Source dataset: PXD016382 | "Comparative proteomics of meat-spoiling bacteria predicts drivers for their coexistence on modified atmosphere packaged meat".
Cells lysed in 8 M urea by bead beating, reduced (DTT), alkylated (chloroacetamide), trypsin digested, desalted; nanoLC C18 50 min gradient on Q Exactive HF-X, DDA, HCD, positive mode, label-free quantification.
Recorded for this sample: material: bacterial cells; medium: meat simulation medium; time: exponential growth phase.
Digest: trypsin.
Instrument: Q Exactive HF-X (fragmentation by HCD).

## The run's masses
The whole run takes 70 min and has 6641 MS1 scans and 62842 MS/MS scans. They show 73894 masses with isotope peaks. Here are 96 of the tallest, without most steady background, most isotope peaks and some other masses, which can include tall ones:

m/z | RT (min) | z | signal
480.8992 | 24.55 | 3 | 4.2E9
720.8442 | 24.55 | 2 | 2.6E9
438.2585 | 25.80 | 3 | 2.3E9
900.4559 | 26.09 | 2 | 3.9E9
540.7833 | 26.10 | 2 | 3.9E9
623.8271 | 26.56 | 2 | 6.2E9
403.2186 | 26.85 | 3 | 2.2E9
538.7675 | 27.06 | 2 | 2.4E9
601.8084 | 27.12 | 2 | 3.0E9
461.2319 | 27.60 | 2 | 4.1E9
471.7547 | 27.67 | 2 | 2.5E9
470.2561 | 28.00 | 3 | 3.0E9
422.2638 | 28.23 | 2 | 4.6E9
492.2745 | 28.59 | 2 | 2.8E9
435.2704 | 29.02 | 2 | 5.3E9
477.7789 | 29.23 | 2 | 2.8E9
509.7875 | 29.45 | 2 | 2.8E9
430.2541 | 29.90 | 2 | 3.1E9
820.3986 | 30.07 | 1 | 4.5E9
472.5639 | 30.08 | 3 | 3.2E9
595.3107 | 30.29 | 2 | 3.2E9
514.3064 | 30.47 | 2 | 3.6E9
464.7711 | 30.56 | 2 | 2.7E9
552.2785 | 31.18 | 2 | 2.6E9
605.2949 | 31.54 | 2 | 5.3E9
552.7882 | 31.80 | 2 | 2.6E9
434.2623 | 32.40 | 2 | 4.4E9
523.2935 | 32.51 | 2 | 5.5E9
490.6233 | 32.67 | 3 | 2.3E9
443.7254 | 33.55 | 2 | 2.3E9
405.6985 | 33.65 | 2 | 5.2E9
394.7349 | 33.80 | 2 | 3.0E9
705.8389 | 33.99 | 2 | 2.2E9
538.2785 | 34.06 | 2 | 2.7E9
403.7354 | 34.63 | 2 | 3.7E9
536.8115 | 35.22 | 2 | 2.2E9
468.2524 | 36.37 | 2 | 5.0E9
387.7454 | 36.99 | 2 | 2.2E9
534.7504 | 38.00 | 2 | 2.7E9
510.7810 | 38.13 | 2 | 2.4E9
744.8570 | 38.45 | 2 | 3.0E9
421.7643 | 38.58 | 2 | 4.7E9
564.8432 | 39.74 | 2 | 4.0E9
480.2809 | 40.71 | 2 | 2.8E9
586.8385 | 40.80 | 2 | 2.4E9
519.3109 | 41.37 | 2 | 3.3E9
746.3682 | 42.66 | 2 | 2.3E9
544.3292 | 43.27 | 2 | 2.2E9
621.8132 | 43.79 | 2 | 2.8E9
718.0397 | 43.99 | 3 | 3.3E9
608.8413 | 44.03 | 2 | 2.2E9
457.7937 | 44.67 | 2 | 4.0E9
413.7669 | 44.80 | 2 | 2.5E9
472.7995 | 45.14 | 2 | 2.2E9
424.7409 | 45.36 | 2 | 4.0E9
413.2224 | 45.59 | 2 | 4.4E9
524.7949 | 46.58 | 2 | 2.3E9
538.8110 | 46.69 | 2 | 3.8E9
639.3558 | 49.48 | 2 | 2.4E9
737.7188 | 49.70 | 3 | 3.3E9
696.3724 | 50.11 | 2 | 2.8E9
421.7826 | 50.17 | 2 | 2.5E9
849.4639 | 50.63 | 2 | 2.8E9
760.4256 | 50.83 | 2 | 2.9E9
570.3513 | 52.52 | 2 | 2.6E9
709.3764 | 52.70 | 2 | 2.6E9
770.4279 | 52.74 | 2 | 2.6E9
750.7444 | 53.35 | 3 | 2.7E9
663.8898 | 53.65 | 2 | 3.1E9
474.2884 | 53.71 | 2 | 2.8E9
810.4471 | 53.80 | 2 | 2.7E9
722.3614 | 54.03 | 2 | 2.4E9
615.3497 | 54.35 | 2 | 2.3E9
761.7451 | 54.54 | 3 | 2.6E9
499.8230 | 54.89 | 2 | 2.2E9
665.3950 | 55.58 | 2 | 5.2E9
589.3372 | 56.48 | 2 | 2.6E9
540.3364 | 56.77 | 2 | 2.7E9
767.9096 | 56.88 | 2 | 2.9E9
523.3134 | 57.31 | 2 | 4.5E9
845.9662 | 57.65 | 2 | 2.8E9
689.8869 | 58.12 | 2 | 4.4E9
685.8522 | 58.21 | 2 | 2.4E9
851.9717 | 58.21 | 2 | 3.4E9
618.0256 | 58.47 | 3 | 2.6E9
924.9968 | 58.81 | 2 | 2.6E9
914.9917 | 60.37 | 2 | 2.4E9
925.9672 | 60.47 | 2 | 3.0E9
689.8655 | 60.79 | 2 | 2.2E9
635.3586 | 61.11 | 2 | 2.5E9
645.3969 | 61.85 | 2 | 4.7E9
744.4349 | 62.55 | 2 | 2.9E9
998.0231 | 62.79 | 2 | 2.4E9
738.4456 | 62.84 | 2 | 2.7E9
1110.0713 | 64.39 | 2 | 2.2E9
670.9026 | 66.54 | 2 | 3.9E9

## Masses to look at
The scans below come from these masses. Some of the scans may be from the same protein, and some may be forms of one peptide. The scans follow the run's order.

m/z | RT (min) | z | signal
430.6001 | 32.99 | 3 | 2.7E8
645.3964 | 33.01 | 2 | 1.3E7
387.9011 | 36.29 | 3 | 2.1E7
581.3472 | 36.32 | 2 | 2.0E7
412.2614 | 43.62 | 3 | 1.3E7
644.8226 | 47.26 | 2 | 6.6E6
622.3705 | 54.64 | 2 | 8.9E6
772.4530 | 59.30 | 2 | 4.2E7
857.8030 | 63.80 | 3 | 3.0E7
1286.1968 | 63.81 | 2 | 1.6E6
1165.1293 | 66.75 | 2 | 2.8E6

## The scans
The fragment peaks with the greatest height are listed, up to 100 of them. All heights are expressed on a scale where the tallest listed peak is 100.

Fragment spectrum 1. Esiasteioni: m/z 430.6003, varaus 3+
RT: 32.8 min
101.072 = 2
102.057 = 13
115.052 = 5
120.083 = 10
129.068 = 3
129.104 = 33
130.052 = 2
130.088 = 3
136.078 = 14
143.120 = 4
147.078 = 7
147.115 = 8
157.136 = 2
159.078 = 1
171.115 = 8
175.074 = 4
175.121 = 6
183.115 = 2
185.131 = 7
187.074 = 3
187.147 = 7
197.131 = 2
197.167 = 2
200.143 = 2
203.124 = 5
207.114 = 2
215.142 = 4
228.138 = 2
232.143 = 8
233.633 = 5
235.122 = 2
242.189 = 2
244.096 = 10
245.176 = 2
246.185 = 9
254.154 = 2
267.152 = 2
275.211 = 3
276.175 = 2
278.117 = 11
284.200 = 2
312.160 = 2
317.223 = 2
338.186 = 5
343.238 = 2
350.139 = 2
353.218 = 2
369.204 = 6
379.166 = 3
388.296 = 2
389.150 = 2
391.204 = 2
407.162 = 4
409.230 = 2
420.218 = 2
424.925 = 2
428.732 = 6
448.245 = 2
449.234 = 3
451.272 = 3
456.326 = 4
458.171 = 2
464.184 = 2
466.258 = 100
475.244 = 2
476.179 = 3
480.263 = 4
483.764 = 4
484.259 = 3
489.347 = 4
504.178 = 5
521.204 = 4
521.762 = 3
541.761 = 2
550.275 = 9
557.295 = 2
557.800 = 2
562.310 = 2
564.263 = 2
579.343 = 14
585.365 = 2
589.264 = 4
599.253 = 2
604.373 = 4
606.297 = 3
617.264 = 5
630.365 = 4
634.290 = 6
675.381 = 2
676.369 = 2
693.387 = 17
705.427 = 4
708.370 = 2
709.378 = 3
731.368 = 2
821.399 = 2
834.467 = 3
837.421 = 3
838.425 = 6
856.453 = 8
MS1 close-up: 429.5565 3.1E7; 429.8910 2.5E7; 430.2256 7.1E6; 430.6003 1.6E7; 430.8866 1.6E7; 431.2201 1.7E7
Annotated peaks:
m/z 147.115: y1
m/z 275.211: y2
m/z 388.296: y3
m/z 489.347: y4
m/z 245.176: y4++
m/z 604.373: y5
m/z 705.427: y6
m/z 353.218: y6++
m/z 834.467: y7
m/z 242.189: b2
m/z 343.238: b3
m/z 456.326: b4
m/z 585.365: b5
m/z 129.104: y1-H2O
m/z 130.088: y1-NH3
m/z 424.925: precursor-NH3+++
m/z 102.057: immonium E
Sequence: KITLETDTLKK (probable, 90%)

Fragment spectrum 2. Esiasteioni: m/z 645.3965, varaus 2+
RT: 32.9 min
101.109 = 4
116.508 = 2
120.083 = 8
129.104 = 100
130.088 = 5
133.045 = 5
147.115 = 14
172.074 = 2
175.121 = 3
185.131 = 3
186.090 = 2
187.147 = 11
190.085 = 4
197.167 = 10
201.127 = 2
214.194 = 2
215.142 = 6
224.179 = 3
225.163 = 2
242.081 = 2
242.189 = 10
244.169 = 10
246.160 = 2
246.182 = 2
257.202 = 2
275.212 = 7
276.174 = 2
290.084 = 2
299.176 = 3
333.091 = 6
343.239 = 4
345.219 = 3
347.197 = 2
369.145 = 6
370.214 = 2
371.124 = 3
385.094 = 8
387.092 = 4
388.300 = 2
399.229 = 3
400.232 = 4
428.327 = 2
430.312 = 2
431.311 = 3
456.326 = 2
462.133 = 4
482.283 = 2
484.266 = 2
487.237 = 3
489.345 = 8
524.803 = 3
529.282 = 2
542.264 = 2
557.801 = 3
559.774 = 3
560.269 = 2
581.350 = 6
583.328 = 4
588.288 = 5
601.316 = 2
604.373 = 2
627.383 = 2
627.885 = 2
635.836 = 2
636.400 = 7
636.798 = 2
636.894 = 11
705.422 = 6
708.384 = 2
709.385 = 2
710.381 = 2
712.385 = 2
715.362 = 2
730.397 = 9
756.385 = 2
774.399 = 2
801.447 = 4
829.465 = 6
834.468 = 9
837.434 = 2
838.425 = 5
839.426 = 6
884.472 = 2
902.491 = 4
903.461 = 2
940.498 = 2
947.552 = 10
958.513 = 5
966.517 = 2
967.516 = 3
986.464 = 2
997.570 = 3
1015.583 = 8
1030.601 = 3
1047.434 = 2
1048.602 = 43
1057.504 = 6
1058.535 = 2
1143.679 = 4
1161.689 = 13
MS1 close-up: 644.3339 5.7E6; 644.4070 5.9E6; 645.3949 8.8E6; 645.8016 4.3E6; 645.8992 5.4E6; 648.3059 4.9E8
Same neutral mass as scan 1, at another charge and at about the same time. Shared peaks include that scan's b4, y1, y2, y3, y4, y5, y6 and y7.
Annotated peaks:
m/z 147.115: y1
m/z 275.212: y2
m/z 388.300: y3
m/z 489.345: y4
m/z 604.373: y5
m/z 705.422: y6
m/z 834.468: y7
m/z 947.552: y8
m/z 1048.602: y9
m/z 524.803: y9++
m/z 1161.689: y10
m/z 581.350: y10++
m/z 242.189: b2
m/z 343.239: b3
m/z 456.326: b4
m/z 801.447: b7
m/z 902.491: b8
m/z 1015.583: b9
m/z 1143.679: b10
m/z 129.104: y1-H2O
m/z 130.088: y1-NH3
m/z 257.202: y2-H2O
m/z 1030.601: y9-H2O
m/z 224.179: b2-H2O
m/z 225.163: b2-NH3
m/z 997.570: b9-H2O
m/z 101.109: a1
m/z 214.194: a2
m/z 428.327: a4
Sequence: KITLETDTLKK (secure, 99%)
Further peaks fit a co-eluting peptide: DGC(cam)EVFTHTPK, 2+, precursor 645.80. Ions: y2 244.169, b3 333.091, y3 345.219, b4 462.133, y5 583.328, y6 730.397, y7 829.465, y8 958.513, b9 1047.434

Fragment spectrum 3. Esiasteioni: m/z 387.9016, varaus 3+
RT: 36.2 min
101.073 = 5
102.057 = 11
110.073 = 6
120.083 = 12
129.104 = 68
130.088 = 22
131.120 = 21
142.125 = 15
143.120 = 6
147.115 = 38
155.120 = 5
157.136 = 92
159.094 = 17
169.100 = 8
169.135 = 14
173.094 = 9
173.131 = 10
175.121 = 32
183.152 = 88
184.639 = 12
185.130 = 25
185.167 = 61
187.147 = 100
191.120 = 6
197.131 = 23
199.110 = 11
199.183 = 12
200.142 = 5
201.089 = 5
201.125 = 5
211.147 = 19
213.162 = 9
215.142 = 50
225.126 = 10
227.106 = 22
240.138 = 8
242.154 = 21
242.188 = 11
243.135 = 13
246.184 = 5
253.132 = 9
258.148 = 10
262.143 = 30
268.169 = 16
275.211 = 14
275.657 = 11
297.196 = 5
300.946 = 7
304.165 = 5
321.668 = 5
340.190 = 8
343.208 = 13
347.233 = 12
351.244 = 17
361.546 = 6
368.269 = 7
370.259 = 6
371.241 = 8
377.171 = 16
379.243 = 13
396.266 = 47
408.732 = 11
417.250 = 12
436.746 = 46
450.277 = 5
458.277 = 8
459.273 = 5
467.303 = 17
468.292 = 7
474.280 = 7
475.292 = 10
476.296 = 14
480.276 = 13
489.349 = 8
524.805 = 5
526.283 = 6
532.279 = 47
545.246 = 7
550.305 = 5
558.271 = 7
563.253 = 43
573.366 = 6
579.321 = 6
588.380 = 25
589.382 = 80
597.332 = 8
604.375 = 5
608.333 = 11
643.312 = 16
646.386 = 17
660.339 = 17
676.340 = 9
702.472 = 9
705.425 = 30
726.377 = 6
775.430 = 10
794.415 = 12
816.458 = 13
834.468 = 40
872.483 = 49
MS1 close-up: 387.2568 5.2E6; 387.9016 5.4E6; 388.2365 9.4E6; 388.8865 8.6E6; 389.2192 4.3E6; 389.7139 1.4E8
Compared with scan 2, this peptide measures about 128.10 Da lighter. The peaks in common include scan 2's y1, y2, y4, y5, y6, y7 and y9++. Shifted by that mass: scan 2's b3 to 215.142 (b2 here).
Annotated peaks:
m/z 147.115: y1
m/z 275.211: y2
m/z 489.349: y4
m/z 604.375: y5
m/z 705.425: y6
m/z 834.468: y7
m/z 474.280: y8++
m/z 524.805: y9++
m/z 215.142: b2
m/z 129.104: y1-H2O
m/z 130.088: y1-NH3
m/z 816.458: y7-H2O
m/z 408.732: y7-H2O++
m/z 197.131: b2-H2O
m/z 187.147: a2
m/z 102.057: immonium E
Sequence: ITLETDTLKK (secure, 99%)
Further peaks fit a co-eluting peptide: KAPVAPIPEIKEEK, 4+, precursor 387.99. Ions: b2 200.142, b3 297.196, b4 396.266, b5 467.303, y5 646.386, y6 775.430, y7 872.483

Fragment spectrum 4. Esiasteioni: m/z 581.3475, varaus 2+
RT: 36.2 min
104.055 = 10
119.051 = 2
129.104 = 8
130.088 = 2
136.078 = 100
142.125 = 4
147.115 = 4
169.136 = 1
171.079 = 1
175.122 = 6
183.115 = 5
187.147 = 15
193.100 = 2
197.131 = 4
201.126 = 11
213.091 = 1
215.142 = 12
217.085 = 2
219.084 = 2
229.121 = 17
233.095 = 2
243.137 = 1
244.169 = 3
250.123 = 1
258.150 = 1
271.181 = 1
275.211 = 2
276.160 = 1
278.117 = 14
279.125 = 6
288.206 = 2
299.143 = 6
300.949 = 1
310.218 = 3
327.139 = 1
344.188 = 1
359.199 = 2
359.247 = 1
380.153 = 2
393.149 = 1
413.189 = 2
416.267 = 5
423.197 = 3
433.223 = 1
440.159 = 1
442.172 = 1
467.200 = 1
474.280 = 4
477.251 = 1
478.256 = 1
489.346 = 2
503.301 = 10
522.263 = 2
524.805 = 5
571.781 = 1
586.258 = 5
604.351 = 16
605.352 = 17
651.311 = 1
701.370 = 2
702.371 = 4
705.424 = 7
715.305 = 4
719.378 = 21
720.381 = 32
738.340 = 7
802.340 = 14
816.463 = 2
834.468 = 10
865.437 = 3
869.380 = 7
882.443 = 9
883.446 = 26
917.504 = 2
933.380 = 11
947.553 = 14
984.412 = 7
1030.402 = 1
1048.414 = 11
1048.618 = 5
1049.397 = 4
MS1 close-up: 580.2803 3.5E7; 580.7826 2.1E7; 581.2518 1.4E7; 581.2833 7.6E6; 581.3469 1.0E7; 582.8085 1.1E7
The same neutral mass as scan 3, in a different charge state and at about the same time. Shared peaks include that scan's b2, y1, y2, y4, y6, y7, y8++ and y9++.
Annotated peaks:
m/z 147.115: y1
m/z 275.211: y2
m/z 489.346: y4
m/z 705.424: y6
m/z 834.468: y7
m/z 947.553: y8
m/z 474.280: y8++
m/z 524.805: y9++
m/z 215.142: b2
m/z 129.104: y1-H2O
m/z 130.088: y1-NH3
m/z 816.463: y7-H2O
m/z 197.131: b2-H2O
m/z 310.218: b3-H2O
m/z 187.147: a2
Sequence: ITLETDTLKK (secure, 99%)
Further peaks fit a co-eluting peptide: GGYYDTSGALR, 2+, precursor 580.28. Ions: y1 175.122, b3 278.117, y2 288.206, y3 359.247, y4 416.267, y5 503.301, y6 604.351, y7 719.378, y8 882.443

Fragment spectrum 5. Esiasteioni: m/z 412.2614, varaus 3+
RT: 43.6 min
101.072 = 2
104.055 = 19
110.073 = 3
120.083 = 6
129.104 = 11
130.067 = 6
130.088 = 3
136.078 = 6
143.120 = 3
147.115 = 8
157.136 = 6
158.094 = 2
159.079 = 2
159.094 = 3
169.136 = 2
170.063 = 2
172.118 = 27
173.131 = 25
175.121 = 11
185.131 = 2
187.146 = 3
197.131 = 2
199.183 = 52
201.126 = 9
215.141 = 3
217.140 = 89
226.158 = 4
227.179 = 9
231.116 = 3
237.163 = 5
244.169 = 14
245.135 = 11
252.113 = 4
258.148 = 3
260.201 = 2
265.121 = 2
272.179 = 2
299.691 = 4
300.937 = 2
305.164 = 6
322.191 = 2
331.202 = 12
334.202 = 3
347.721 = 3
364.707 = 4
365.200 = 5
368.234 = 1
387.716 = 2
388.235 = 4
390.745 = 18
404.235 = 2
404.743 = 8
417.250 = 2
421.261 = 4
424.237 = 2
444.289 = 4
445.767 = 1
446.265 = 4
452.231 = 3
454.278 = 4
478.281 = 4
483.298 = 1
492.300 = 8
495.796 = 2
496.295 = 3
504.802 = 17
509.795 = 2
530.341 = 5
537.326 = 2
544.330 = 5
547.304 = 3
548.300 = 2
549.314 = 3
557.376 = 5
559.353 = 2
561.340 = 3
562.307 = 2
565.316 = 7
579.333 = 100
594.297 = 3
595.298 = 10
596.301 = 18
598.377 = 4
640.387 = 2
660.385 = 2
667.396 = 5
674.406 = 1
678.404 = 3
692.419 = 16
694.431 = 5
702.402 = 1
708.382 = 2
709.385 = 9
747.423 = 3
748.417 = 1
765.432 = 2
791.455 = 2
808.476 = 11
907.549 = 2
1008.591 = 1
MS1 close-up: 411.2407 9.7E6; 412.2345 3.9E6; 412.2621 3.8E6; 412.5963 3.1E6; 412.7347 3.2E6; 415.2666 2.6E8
Annotated peaks:
m/z 147.115: y1
m/z 244.169: y2
m/z 331.202: y3
m/z 444.289: y4
m/z 557.376: y5
m/z 694.431: y6
m/z 347.721: y6++
m/z 808.476: y7
m/z 404.743: y7++
m/z 907.549: y8
m/z 454.278: y8++
m/z 1008.591: y9
m/z 504.802: y9++
m/z 561.340: y10++
m/z 227.179: b2
m/z 678.404: b6
m/z 129.104: y1-H2O
m/z 130.088: y1-NH3
m/z 226.158: y2-H2O
m/z 791.455: y7-NH3
m/z 445.767: y8-NH3++
m/z 495.796: y9-H2O++
m/z 496.295: y9-NH3++
m/z 660.385: b6-H2O
m/z 199.183: a2
m/z 365.200: int. NHL
m/z 452.231: int. TVNH
m/z 478.281: int. NHLI
m/z 110.073: immonium H
Sequence: LITVNHLISPK (secure, 99%)

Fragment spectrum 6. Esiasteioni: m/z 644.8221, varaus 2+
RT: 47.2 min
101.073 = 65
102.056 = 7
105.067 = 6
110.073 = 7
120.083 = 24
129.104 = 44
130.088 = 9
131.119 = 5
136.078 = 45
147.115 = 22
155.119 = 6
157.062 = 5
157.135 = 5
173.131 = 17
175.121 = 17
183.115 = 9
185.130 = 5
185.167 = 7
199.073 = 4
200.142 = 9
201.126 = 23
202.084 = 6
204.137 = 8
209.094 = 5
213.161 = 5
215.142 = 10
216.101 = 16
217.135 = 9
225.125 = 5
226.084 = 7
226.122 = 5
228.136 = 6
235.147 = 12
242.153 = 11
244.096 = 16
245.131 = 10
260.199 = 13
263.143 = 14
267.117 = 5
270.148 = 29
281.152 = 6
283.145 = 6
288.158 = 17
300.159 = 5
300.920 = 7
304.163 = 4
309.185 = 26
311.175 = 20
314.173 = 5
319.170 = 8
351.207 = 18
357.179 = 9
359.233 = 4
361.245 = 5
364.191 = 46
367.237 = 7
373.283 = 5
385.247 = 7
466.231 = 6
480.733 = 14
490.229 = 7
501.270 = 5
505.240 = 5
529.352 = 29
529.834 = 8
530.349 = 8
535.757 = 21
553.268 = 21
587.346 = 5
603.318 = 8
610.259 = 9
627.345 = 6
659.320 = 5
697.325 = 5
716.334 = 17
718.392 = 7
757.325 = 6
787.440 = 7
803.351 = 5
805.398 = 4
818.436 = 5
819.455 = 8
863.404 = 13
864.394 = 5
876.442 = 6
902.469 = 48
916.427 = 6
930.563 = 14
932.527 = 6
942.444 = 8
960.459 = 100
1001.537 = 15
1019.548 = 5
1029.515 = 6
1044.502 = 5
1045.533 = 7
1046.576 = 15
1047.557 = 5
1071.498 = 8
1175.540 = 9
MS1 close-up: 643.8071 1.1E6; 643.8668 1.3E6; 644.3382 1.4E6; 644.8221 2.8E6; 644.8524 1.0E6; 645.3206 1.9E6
Annotated peaks:
m/z 147.115: y1
m/z 204.137: y2
m/z 351.207: y3
m/z 466.231: y4
m/z 553.268: y5
m/z 716.334: y6
m/z 863.404: y7
m/z 960.459: y8
m/z 480.733: y8++
m/z 201.126: b2
m/z 129.104: y1-H2O
m/z 130.088: y1-NH3
m/z 942.444: y8-H2O
m/z 1071.498: y9-NH3
m/z 535.757: y9-H2O++
m/z 183.115: b2-H2O
m/z 311.175: b3-H2O
m/z 805.398: b7-H2O
m/z 173.131: a2
m/z 610.259: int. PFYSD
m/z 757.325: int. PFYSDF
m/z 101.073: immonium Q
m/z 120.083: immonium F
m/z 136.078: immonium Y
Sequence: ISQPFYSDFGK (secure, 99%)

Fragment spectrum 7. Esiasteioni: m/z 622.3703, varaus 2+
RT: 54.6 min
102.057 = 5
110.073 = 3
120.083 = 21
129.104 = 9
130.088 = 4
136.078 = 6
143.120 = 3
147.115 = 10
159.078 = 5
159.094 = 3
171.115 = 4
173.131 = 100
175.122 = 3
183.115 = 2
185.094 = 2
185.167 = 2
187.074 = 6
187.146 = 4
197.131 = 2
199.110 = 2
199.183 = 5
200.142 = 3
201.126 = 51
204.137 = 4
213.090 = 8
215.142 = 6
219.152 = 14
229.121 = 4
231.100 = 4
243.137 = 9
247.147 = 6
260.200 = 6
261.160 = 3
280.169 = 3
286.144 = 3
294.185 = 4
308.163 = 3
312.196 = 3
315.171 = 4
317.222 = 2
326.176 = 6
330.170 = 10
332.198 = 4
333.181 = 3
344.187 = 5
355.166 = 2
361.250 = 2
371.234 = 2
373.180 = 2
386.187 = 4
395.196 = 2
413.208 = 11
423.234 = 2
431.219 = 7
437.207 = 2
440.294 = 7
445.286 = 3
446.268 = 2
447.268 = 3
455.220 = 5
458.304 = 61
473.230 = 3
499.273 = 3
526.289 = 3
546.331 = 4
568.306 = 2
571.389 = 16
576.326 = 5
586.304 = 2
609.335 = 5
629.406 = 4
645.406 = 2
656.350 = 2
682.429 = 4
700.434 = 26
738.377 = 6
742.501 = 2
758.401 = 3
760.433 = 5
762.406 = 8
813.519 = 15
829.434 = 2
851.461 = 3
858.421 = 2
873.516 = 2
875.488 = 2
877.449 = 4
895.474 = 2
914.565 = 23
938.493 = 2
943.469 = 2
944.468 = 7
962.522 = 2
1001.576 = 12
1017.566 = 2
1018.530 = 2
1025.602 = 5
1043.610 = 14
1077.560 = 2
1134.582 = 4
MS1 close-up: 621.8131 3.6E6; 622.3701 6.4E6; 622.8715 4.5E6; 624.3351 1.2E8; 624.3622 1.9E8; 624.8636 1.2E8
Annotated peaks:
m/z 147.115: y1
m/z 260.200: y2
m/z 361.250: y3
m/z 458.304: y4
m/z 571.389: y5
m/z 700.434: y6
m/z 813.519: y7
m/z 914.565: y8
m/z 1043.610: y9
m/z 201.126: b2
m/z 330.170: b3
m/z 431.219: b4
m/z 129.104: y1-H2O
m/z 130.088: y1-NH3
m/z 440.294: y4-H2O
m/z 682.429: y6-H2O
m/z 1025.602: y9-H2O
m/z 183.115: b2-H2O
m/z 413.208: b4-H2O
m/z 526.289: b5-H2O
m/z 173.131: a2
m/z 171.115: int. PT-CO
m/z 187.146: int. TI-CO
m/z 197.131: int. TI-H2O
m/z 199.110: int. PT
m/z 213.090: int. ET-H2O
m/z 215.142: int. TI
m/z 231.100: int. ET
m/z 243.137: int. LE
m/z 294.185: int. IPT-H2O
m/z 312.196: int. IPT
m/z 326.176: int. LET-H2O
m/z 344.187: int. LET
m/z 473.230: int. ETIE
m/z 102.057: immonium E
Sequence: SLETIEIPTLK (secure, 99%)

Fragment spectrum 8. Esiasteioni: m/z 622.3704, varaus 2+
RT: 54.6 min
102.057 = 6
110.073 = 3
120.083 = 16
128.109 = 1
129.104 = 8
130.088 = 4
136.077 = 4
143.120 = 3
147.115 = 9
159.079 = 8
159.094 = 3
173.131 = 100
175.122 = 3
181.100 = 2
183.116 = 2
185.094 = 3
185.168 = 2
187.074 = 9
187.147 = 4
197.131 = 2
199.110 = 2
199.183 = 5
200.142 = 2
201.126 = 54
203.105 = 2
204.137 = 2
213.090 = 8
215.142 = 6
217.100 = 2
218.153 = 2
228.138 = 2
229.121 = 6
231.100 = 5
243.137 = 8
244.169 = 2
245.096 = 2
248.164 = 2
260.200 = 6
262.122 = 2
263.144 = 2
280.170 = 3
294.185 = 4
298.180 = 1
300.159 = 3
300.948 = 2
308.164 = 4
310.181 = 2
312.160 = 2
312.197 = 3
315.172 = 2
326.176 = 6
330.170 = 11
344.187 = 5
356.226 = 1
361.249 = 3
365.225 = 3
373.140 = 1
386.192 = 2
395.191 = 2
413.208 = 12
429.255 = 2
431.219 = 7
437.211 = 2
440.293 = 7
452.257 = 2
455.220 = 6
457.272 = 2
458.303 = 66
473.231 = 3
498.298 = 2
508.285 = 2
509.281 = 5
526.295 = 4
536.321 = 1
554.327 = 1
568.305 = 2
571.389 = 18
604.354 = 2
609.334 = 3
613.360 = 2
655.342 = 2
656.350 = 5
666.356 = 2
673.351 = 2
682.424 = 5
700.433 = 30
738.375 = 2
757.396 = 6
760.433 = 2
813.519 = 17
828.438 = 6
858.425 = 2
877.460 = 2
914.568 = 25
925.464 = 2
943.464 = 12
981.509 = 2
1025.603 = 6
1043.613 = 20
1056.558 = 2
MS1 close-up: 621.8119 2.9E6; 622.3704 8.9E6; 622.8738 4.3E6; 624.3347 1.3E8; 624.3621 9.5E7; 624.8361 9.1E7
Same precursor as scan 7 and at about the same time. Recurring here: that scan's y2, y3, y4, y5, y6, y7, y8 and y9.
Annotated peaks:
m/z 147.115: y1
m/z 260.200: y2
m/z 361.249: y3
m/z 458.303: y4
m/z 571.389: y5
m/z 700.433: y6
m/z 813.519: y7
m/z 914.568: y8
m/z 1043.613: y9
m/z 201.126: b2
m/z 330.170: b3
m/z 431.219: b4
m/z 673.351: b6
m/z 129.104: y1-H2O
m/z 130.088: y1-NH3
m/z 440.293: y4-H2O
m/z 682.424: y6-H2O
m/z 1025.603: y9-H2O
m/z 183.116: b2-H2O
m/z 312.160: b3-H2O
m/z 413.208: b4-H2O
m/z 526.295: b5-H2O
m/z 655.342: b6-H2O
m/z 173.131: a2
m/z 613.360: precursor-H2O++
m/z 181.100: int. PT-H2O
m/z 187.147: int. TI-CO
m/z 197.131: int. TI-H2O
m/z 199.110: int. PT
m/z 203.105: int. ET-CO
m/z 213.090: int. ET-H2O
m/z 215.142: int. TI
m/z 231.100: int. ET
m/z 243.137: int. LE
m/z 294.185: int. IPT-H2O
m/z 312.197: int. IPT
m/z 326.176: int. LET-H2O
m/z 344.187: int. LET
m/z 457.272: int. LETI
m/z 473.231: int. ETIE
m/z 102.057: immonium E
Sequence: SLETIEIPTLK (secure, 99%)

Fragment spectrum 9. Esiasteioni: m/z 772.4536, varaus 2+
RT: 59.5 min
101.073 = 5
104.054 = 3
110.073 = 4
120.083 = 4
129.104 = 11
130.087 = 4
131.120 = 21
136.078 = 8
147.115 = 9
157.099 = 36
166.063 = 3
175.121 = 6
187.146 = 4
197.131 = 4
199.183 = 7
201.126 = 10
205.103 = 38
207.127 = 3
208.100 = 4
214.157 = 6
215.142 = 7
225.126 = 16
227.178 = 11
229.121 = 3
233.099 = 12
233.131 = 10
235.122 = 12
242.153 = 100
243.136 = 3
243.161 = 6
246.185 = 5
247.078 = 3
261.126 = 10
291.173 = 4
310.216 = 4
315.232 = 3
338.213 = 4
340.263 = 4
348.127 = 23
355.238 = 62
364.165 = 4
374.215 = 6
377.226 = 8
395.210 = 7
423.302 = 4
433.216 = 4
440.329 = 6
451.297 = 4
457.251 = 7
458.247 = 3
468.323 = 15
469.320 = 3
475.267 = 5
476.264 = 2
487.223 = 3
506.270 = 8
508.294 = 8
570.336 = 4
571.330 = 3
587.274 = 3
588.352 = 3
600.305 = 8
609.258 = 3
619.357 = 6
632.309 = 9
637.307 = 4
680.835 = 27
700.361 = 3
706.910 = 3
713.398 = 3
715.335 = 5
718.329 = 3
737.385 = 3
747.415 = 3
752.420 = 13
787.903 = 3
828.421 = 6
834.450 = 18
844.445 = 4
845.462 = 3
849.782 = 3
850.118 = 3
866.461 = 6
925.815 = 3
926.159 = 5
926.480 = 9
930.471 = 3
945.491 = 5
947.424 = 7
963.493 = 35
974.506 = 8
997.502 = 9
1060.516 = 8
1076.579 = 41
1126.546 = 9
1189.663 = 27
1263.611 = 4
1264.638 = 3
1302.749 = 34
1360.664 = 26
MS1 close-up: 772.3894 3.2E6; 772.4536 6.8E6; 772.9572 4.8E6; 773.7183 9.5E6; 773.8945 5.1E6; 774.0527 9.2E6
Annotated peaks:
m/z 147.115: y1
m/z 246.185: y2
m/z 377.226: y3
m/z 506.270: y4
m/z 619.357: y5
m/z 747.415: y6
m/z 374.215: y6++
m/z 834.450: y7
m/z 963.493: y8
m/z 1076.579: y9
m/z 1189.663: y10
m/z 1302.749: y11
m/z 242.153: b2
m/z 355.238: b3
m/z 468.323: b4
m/z 129.104: y1-H2O
m/z 130.087: y1-NH3
m/z 945.491: y8-H2O
m/z 706.910: y12-H2O++
m/z 225.126: b2-NH3
m/z 338.213: b3-NH3
m/z 451.297: b4-NH3
m/z 214.157: a2
m/z 440.329: a4
m/z 199.183: int. LL-CO
m/z 215.142: int. IE-CO
m/z 227.178: int. LL
m/z 243.136: int. IE
m/z 340.263: int. LLI
m/z 101.073: immonium Q
m/z 104.054: immonium M
Sequence: LQLLIESQLEMVK (secure, 99%)

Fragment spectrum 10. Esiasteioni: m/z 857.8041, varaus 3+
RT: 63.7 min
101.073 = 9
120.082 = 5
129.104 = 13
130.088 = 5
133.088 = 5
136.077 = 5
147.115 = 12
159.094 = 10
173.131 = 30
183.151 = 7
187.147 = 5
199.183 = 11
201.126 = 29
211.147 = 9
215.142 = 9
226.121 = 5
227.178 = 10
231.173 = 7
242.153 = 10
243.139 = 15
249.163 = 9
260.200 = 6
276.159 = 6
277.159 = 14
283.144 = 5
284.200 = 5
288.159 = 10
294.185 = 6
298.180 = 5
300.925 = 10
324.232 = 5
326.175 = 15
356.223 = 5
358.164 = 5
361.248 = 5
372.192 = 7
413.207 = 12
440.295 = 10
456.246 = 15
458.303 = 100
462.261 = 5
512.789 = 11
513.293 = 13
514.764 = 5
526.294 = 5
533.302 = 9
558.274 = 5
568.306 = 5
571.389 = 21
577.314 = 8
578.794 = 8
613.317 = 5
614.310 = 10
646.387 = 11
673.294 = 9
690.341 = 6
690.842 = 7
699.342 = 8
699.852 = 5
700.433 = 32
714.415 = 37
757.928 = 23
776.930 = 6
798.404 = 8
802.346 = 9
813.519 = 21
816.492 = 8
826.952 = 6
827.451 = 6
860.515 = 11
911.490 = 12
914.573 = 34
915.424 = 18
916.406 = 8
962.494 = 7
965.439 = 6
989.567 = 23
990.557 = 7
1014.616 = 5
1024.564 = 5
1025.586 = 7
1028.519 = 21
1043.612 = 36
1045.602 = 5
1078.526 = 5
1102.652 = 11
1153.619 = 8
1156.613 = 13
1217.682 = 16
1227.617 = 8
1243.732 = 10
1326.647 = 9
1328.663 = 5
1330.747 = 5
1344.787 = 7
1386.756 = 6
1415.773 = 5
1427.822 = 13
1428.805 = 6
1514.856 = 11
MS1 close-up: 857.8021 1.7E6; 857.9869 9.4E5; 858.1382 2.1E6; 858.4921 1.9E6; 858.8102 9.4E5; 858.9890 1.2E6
Against scan 8, the neutral mass is about 1327.66 Da heavier. Recurring here: scan 8's y2, y3, y4, y5, y6, y7, y8 and y9.
Annotated peaks:
m/z 147.115: y1
m/z 260.200: y2
m/z 361.248: y3
m/z 458.303: y4
m/z 571.389: y5
m/z 700.433: y6
m/z 813.519: y7
m/z 914.573: y8
m/z 1043.612: y9
m/z 1243.732: y11
m/z 1344.787: y12
m/z 372.192: b3
m/z 558.274: b4
m/z 802.346: b6
m/z 915.424: b7
m/z 1028.519: b8
m/z 514.764: b8++
m/z 578.794: b9++
m/z 1227.617: b10
m/z 614.310: b10++
m/z 1328.663: b11
m/z 129.104: y1-H2O
m/z 130.088: y1-NH3
m/z 440.295: y4-H2O
m/z 1156.613: y20-NH3++
m/z 226.121: b2-NH3
m/z 699.342: b12-H2O++
m/z 173.131: int. SL-CO
m/z 183.151: int. IP-CO
m/z 187.147: int. TI-CO
m/z 199.183: int. LL-CO
m/z 201.126: int. SL
m/z 211.147: int. IP
m/z 215.142: int. TI
m/z 227.178: int. LL
m/z 242.153: int. LQ
m/z 243.139: int. EL
m/z 356.223: int. ELL
m/z 358.164: int. DEL
m/z 101.073: immonium Q
m/z 159.094: immonium W
Sequence: NKEWDELLQATSLETIEIPTLK (secure, 99%)

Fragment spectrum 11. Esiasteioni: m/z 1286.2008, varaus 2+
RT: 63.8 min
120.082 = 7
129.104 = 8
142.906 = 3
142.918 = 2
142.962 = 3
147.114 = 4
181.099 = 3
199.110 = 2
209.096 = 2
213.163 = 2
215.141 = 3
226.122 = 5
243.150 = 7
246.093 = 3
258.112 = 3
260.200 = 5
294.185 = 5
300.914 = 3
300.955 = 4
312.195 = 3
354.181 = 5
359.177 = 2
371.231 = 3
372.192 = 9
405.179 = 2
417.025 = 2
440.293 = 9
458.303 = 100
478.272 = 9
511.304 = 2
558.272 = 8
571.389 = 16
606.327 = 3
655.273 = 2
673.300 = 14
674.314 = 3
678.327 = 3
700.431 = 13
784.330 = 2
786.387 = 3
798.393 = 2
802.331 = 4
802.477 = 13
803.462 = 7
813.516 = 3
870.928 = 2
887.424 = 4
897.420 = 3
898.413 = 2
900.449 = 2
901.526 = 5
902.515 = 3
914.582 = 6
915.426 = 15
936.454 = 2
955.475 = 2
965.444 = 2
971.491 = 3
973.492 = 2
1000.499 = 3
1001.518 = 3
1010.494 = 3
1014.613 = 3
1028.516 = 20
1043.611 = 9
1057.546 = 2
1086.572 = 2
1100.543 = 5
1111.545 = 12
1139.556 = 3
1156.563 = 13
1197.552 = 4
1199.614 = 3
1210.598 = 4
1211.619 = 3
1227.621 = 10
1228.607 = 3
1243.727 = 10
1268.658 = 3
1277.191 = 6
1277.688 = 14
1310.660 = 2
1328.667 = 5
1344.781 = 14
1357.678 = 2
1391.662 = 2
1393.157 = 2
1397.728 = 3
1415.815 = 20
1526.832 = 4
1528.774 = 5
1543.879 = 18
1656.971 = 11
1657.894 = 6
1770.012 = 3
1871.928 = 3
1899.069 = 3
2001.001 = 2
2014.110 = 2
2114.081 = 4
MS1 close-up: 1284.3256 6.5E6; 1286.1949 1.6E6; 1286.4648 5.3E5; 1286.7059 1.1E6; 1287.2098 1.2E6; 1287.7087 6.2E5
Same neutral mass as scan 10, in a different charge state and at about the same time. The peaks in common include scan 10's y2, y4, y5, y6, y7, y9, y11 and y12.
Annotated peaks:
m/z 147.114: y1
m/z 260.200: y2
m/z 458.303: y4
m/z 571.389: y5
m/z 700.431: y6
m/z 813.516: y7
m/z 1043.611: y9
m/z 1243.727: y11
m/z 1344.781: y12
m/z 1415.815: y13
m/z 1543.879: y14
m/z 1656.971: y15
m/z 1899.069: y17
m/z 2014.110: y18
m/z 243.150: b2
m/z 372.192: b3
m/z 558.272: b4
m/z 673.300: b5
m/z 802.331: b6
m/z 915.426: b7
m/z 1028.516: b8
m/z 1156.563: b9
m/z 1227.621: b10
m/z 1328.667: b11
m/z 1528.774: b13
m/z 1871.928: b16
m/z 2001.001: b17
m/z 2114.081: b18
m/z 1057.546: b18++
m/z 129.104: y1-H2O
m/z 440.293: y4-H2O
m/z 1526.832: y14-NH3
m/z 226.122: b2-NH3
m/z 354.181: b3-H2O
m/z 784.330: b6-H2O
m/z 897.420: b7-H2O
m/z 898.413: b7-NH3
m/z 1010.494: b8-H2O
m/z 1139.556: b9-NH3
m/z 1210.598: b10-NH3
m/z 1310.660: b11-H2O
m/z 870.928: b15-H2O++
m/z 1199.614: a10
m/z 1277.191: precursor-H2O++
m/z 1277.688: precursor-NH3++
m/z 181.099: int. PT-H2O
m/z 199.110: int. PT
m/z 215.141: int. TI
m/z 294.185: int. IPT-H2O
m/z 312.195: int. IPT
Sequence: NKEWDELLQATSLETIEIPTLK (secure, 99%)

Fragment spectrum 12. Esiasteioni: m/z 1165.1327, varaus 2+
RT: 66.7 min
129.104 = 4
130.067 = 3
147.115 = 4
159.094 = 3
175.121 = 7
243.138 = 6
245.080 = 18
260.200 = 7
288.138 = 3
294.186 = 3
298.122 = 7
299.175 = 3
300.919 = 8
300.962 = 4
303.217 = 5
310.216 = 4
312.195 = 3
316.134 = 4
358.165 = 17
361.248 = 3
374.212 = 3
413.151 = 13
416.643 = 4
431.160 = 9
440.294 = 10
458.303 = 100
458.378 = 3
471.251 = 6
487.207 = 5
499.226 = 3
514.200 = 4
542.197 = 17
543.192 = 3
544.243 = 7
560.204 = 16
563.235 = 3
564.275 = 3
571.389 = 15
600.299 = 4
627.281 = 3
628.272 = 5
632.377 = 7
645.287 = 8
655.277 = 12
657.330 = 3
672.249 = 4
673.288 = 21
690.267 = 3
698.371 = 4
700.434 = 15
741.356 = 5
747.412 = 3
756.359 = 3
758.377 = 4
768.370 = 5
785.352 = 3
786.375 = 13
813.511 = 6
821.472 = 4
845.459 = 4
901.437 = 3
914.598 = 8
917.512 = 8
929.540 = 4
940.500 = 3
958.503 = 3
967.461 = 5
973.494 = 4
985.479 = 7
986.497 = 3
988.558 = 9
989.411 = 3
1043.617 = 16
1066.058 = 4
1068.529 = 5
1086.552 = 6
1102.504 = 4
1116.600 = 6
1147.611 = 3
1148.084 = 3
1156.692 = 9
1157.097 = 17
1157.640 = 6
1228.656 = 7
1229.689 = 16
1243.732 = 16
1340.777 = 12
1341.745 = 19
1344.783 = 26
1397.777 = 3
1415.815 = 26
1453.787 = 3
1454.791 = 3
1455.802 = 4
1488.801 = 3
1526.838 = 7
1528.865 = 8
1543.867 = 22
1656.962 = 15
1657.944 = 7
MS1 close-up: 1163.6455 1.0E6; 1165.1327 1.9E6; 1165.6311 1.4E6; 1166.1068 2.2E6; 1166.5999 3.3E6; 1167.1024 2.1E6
Against scan 11, this peptide measures about 242.14 Da lighter. The peaks in common include scan 11's y6, y7, y9, y11, y12, y13, y14 and y15. Moved by the same mass: scan 11's b4 to 316.134 (b2 here), b5 to 431.160 (b3 here), b6 to 560.204 (b4 here), b7 to 673.288 (b5 here), b8 to 786.375 (b6 here).
Annotated peaks:
m/z 147.115: y1
m/z 260.200: y2
m/z 361.248: y3
m/z 458.303: y4
m/z 571.389: y5
m/z 700.434: y6
m/z 813.511: y7
m/z 1043.617: y9
m/z 1156.692: y10
m/z 1243.732: y11
m/z 1344.783: y12
m/z 1415.815: y13
m/z 1543.867: y14
m/z 1656.962: y15
m/z 316.134: b2
m/z 431.160: b3
m/z 560.204: b4
m/z 673.288: b5
m/z 786.375: b6
m/z 985.479: b8
m/z 129.104: y1-H2O
m/z 440.294: y4-H2O
m/z 1526.838: y14-NH3
m/z 298.122: b2-H2O
m/z 413.151: b3-H2O
m/z 542.197: b4-H2O
m/z 655.277: b5-H2O
m/z 768.370: b6-H2O
m/z 967.461: b8-H2O
m/z 1068.529: b9-H2O
m/z 288.138: a2
m/z 758.377: a6
m/z 243.138: int. EL
m/z 245.080: int. DE
m/z 294.186: int. IPT-H2O
m/z 312.195: int. IPT
m/z 358.165: int. DEL
m/z 471.251: int. DELL
m/z 544.243: int. WDEL
m/z 159.094: immonium W
Sequence: EWDELLQATSLETIEIPTLK (secure, 99%)

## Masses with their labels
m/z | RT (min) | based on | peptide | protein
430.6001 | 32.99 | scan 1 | KITLETDTLKK | DivIVA domain-containing protein (A0AAW9JTH2)
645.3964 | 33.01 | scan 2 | KITLETDTLKK | DivIVA domain-containing protein (A0AAW9JTH2)
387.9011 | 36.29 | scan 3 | ITLETDTLKK | DivIVA domain-containing protein (A0AAW9JTH2)
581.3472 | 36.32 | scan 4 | ITLETDTLKK | DivIVA domain-containing protein (A0AAW9JTH2)
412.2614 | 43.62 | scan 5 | LITVNHLISPK | DapH/DapD/GlmU-related protein (A0AAW9JL79)
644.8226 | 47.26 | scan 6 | ISQPFYSDFGK | DapH/DapD/GlmU-related protein (A0AAW9JL79)
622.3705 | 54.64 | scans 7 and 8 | SLETIEIPTLK | DivIVA domain-containing protein (A0AAW9JTH2)
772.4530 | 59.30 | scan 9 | LQLLIESQLEMVK | DivIVA domain-containing protein (A0AAW9JTH2)
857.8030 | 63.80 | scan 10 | NKEWDELLQATSLETIEIPTLK | DivIVA domain-containing protein (A0AAW9JTH2)
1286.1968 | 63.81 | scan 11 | NKEWDELLQATSLETIEIPTLK | DivIVA domain-containing protein (A0AAW9JTH2)
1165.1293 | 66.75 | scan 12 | EWDELLQATSLETIEIPTLK | DivIVA domain-containing protein (A0AAW9JTH2)

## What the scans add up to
- Scans 1, 2, 3, 4, 7, 8, 9, 10, 11 and 12: 6 peptides of DivIVA domain-containing protein (RAK27_15950, A0AAW9JTH2). These scans cover residues 113-123 and 132-166 of its 221 residues.
- Scans 5 and 6: 2 peptides of DapH/DapD/GlmU-related protein (RAK27_00585, A0AAW9JL79). These scans cover residues 67-77 and 113-123 of its 192 residues.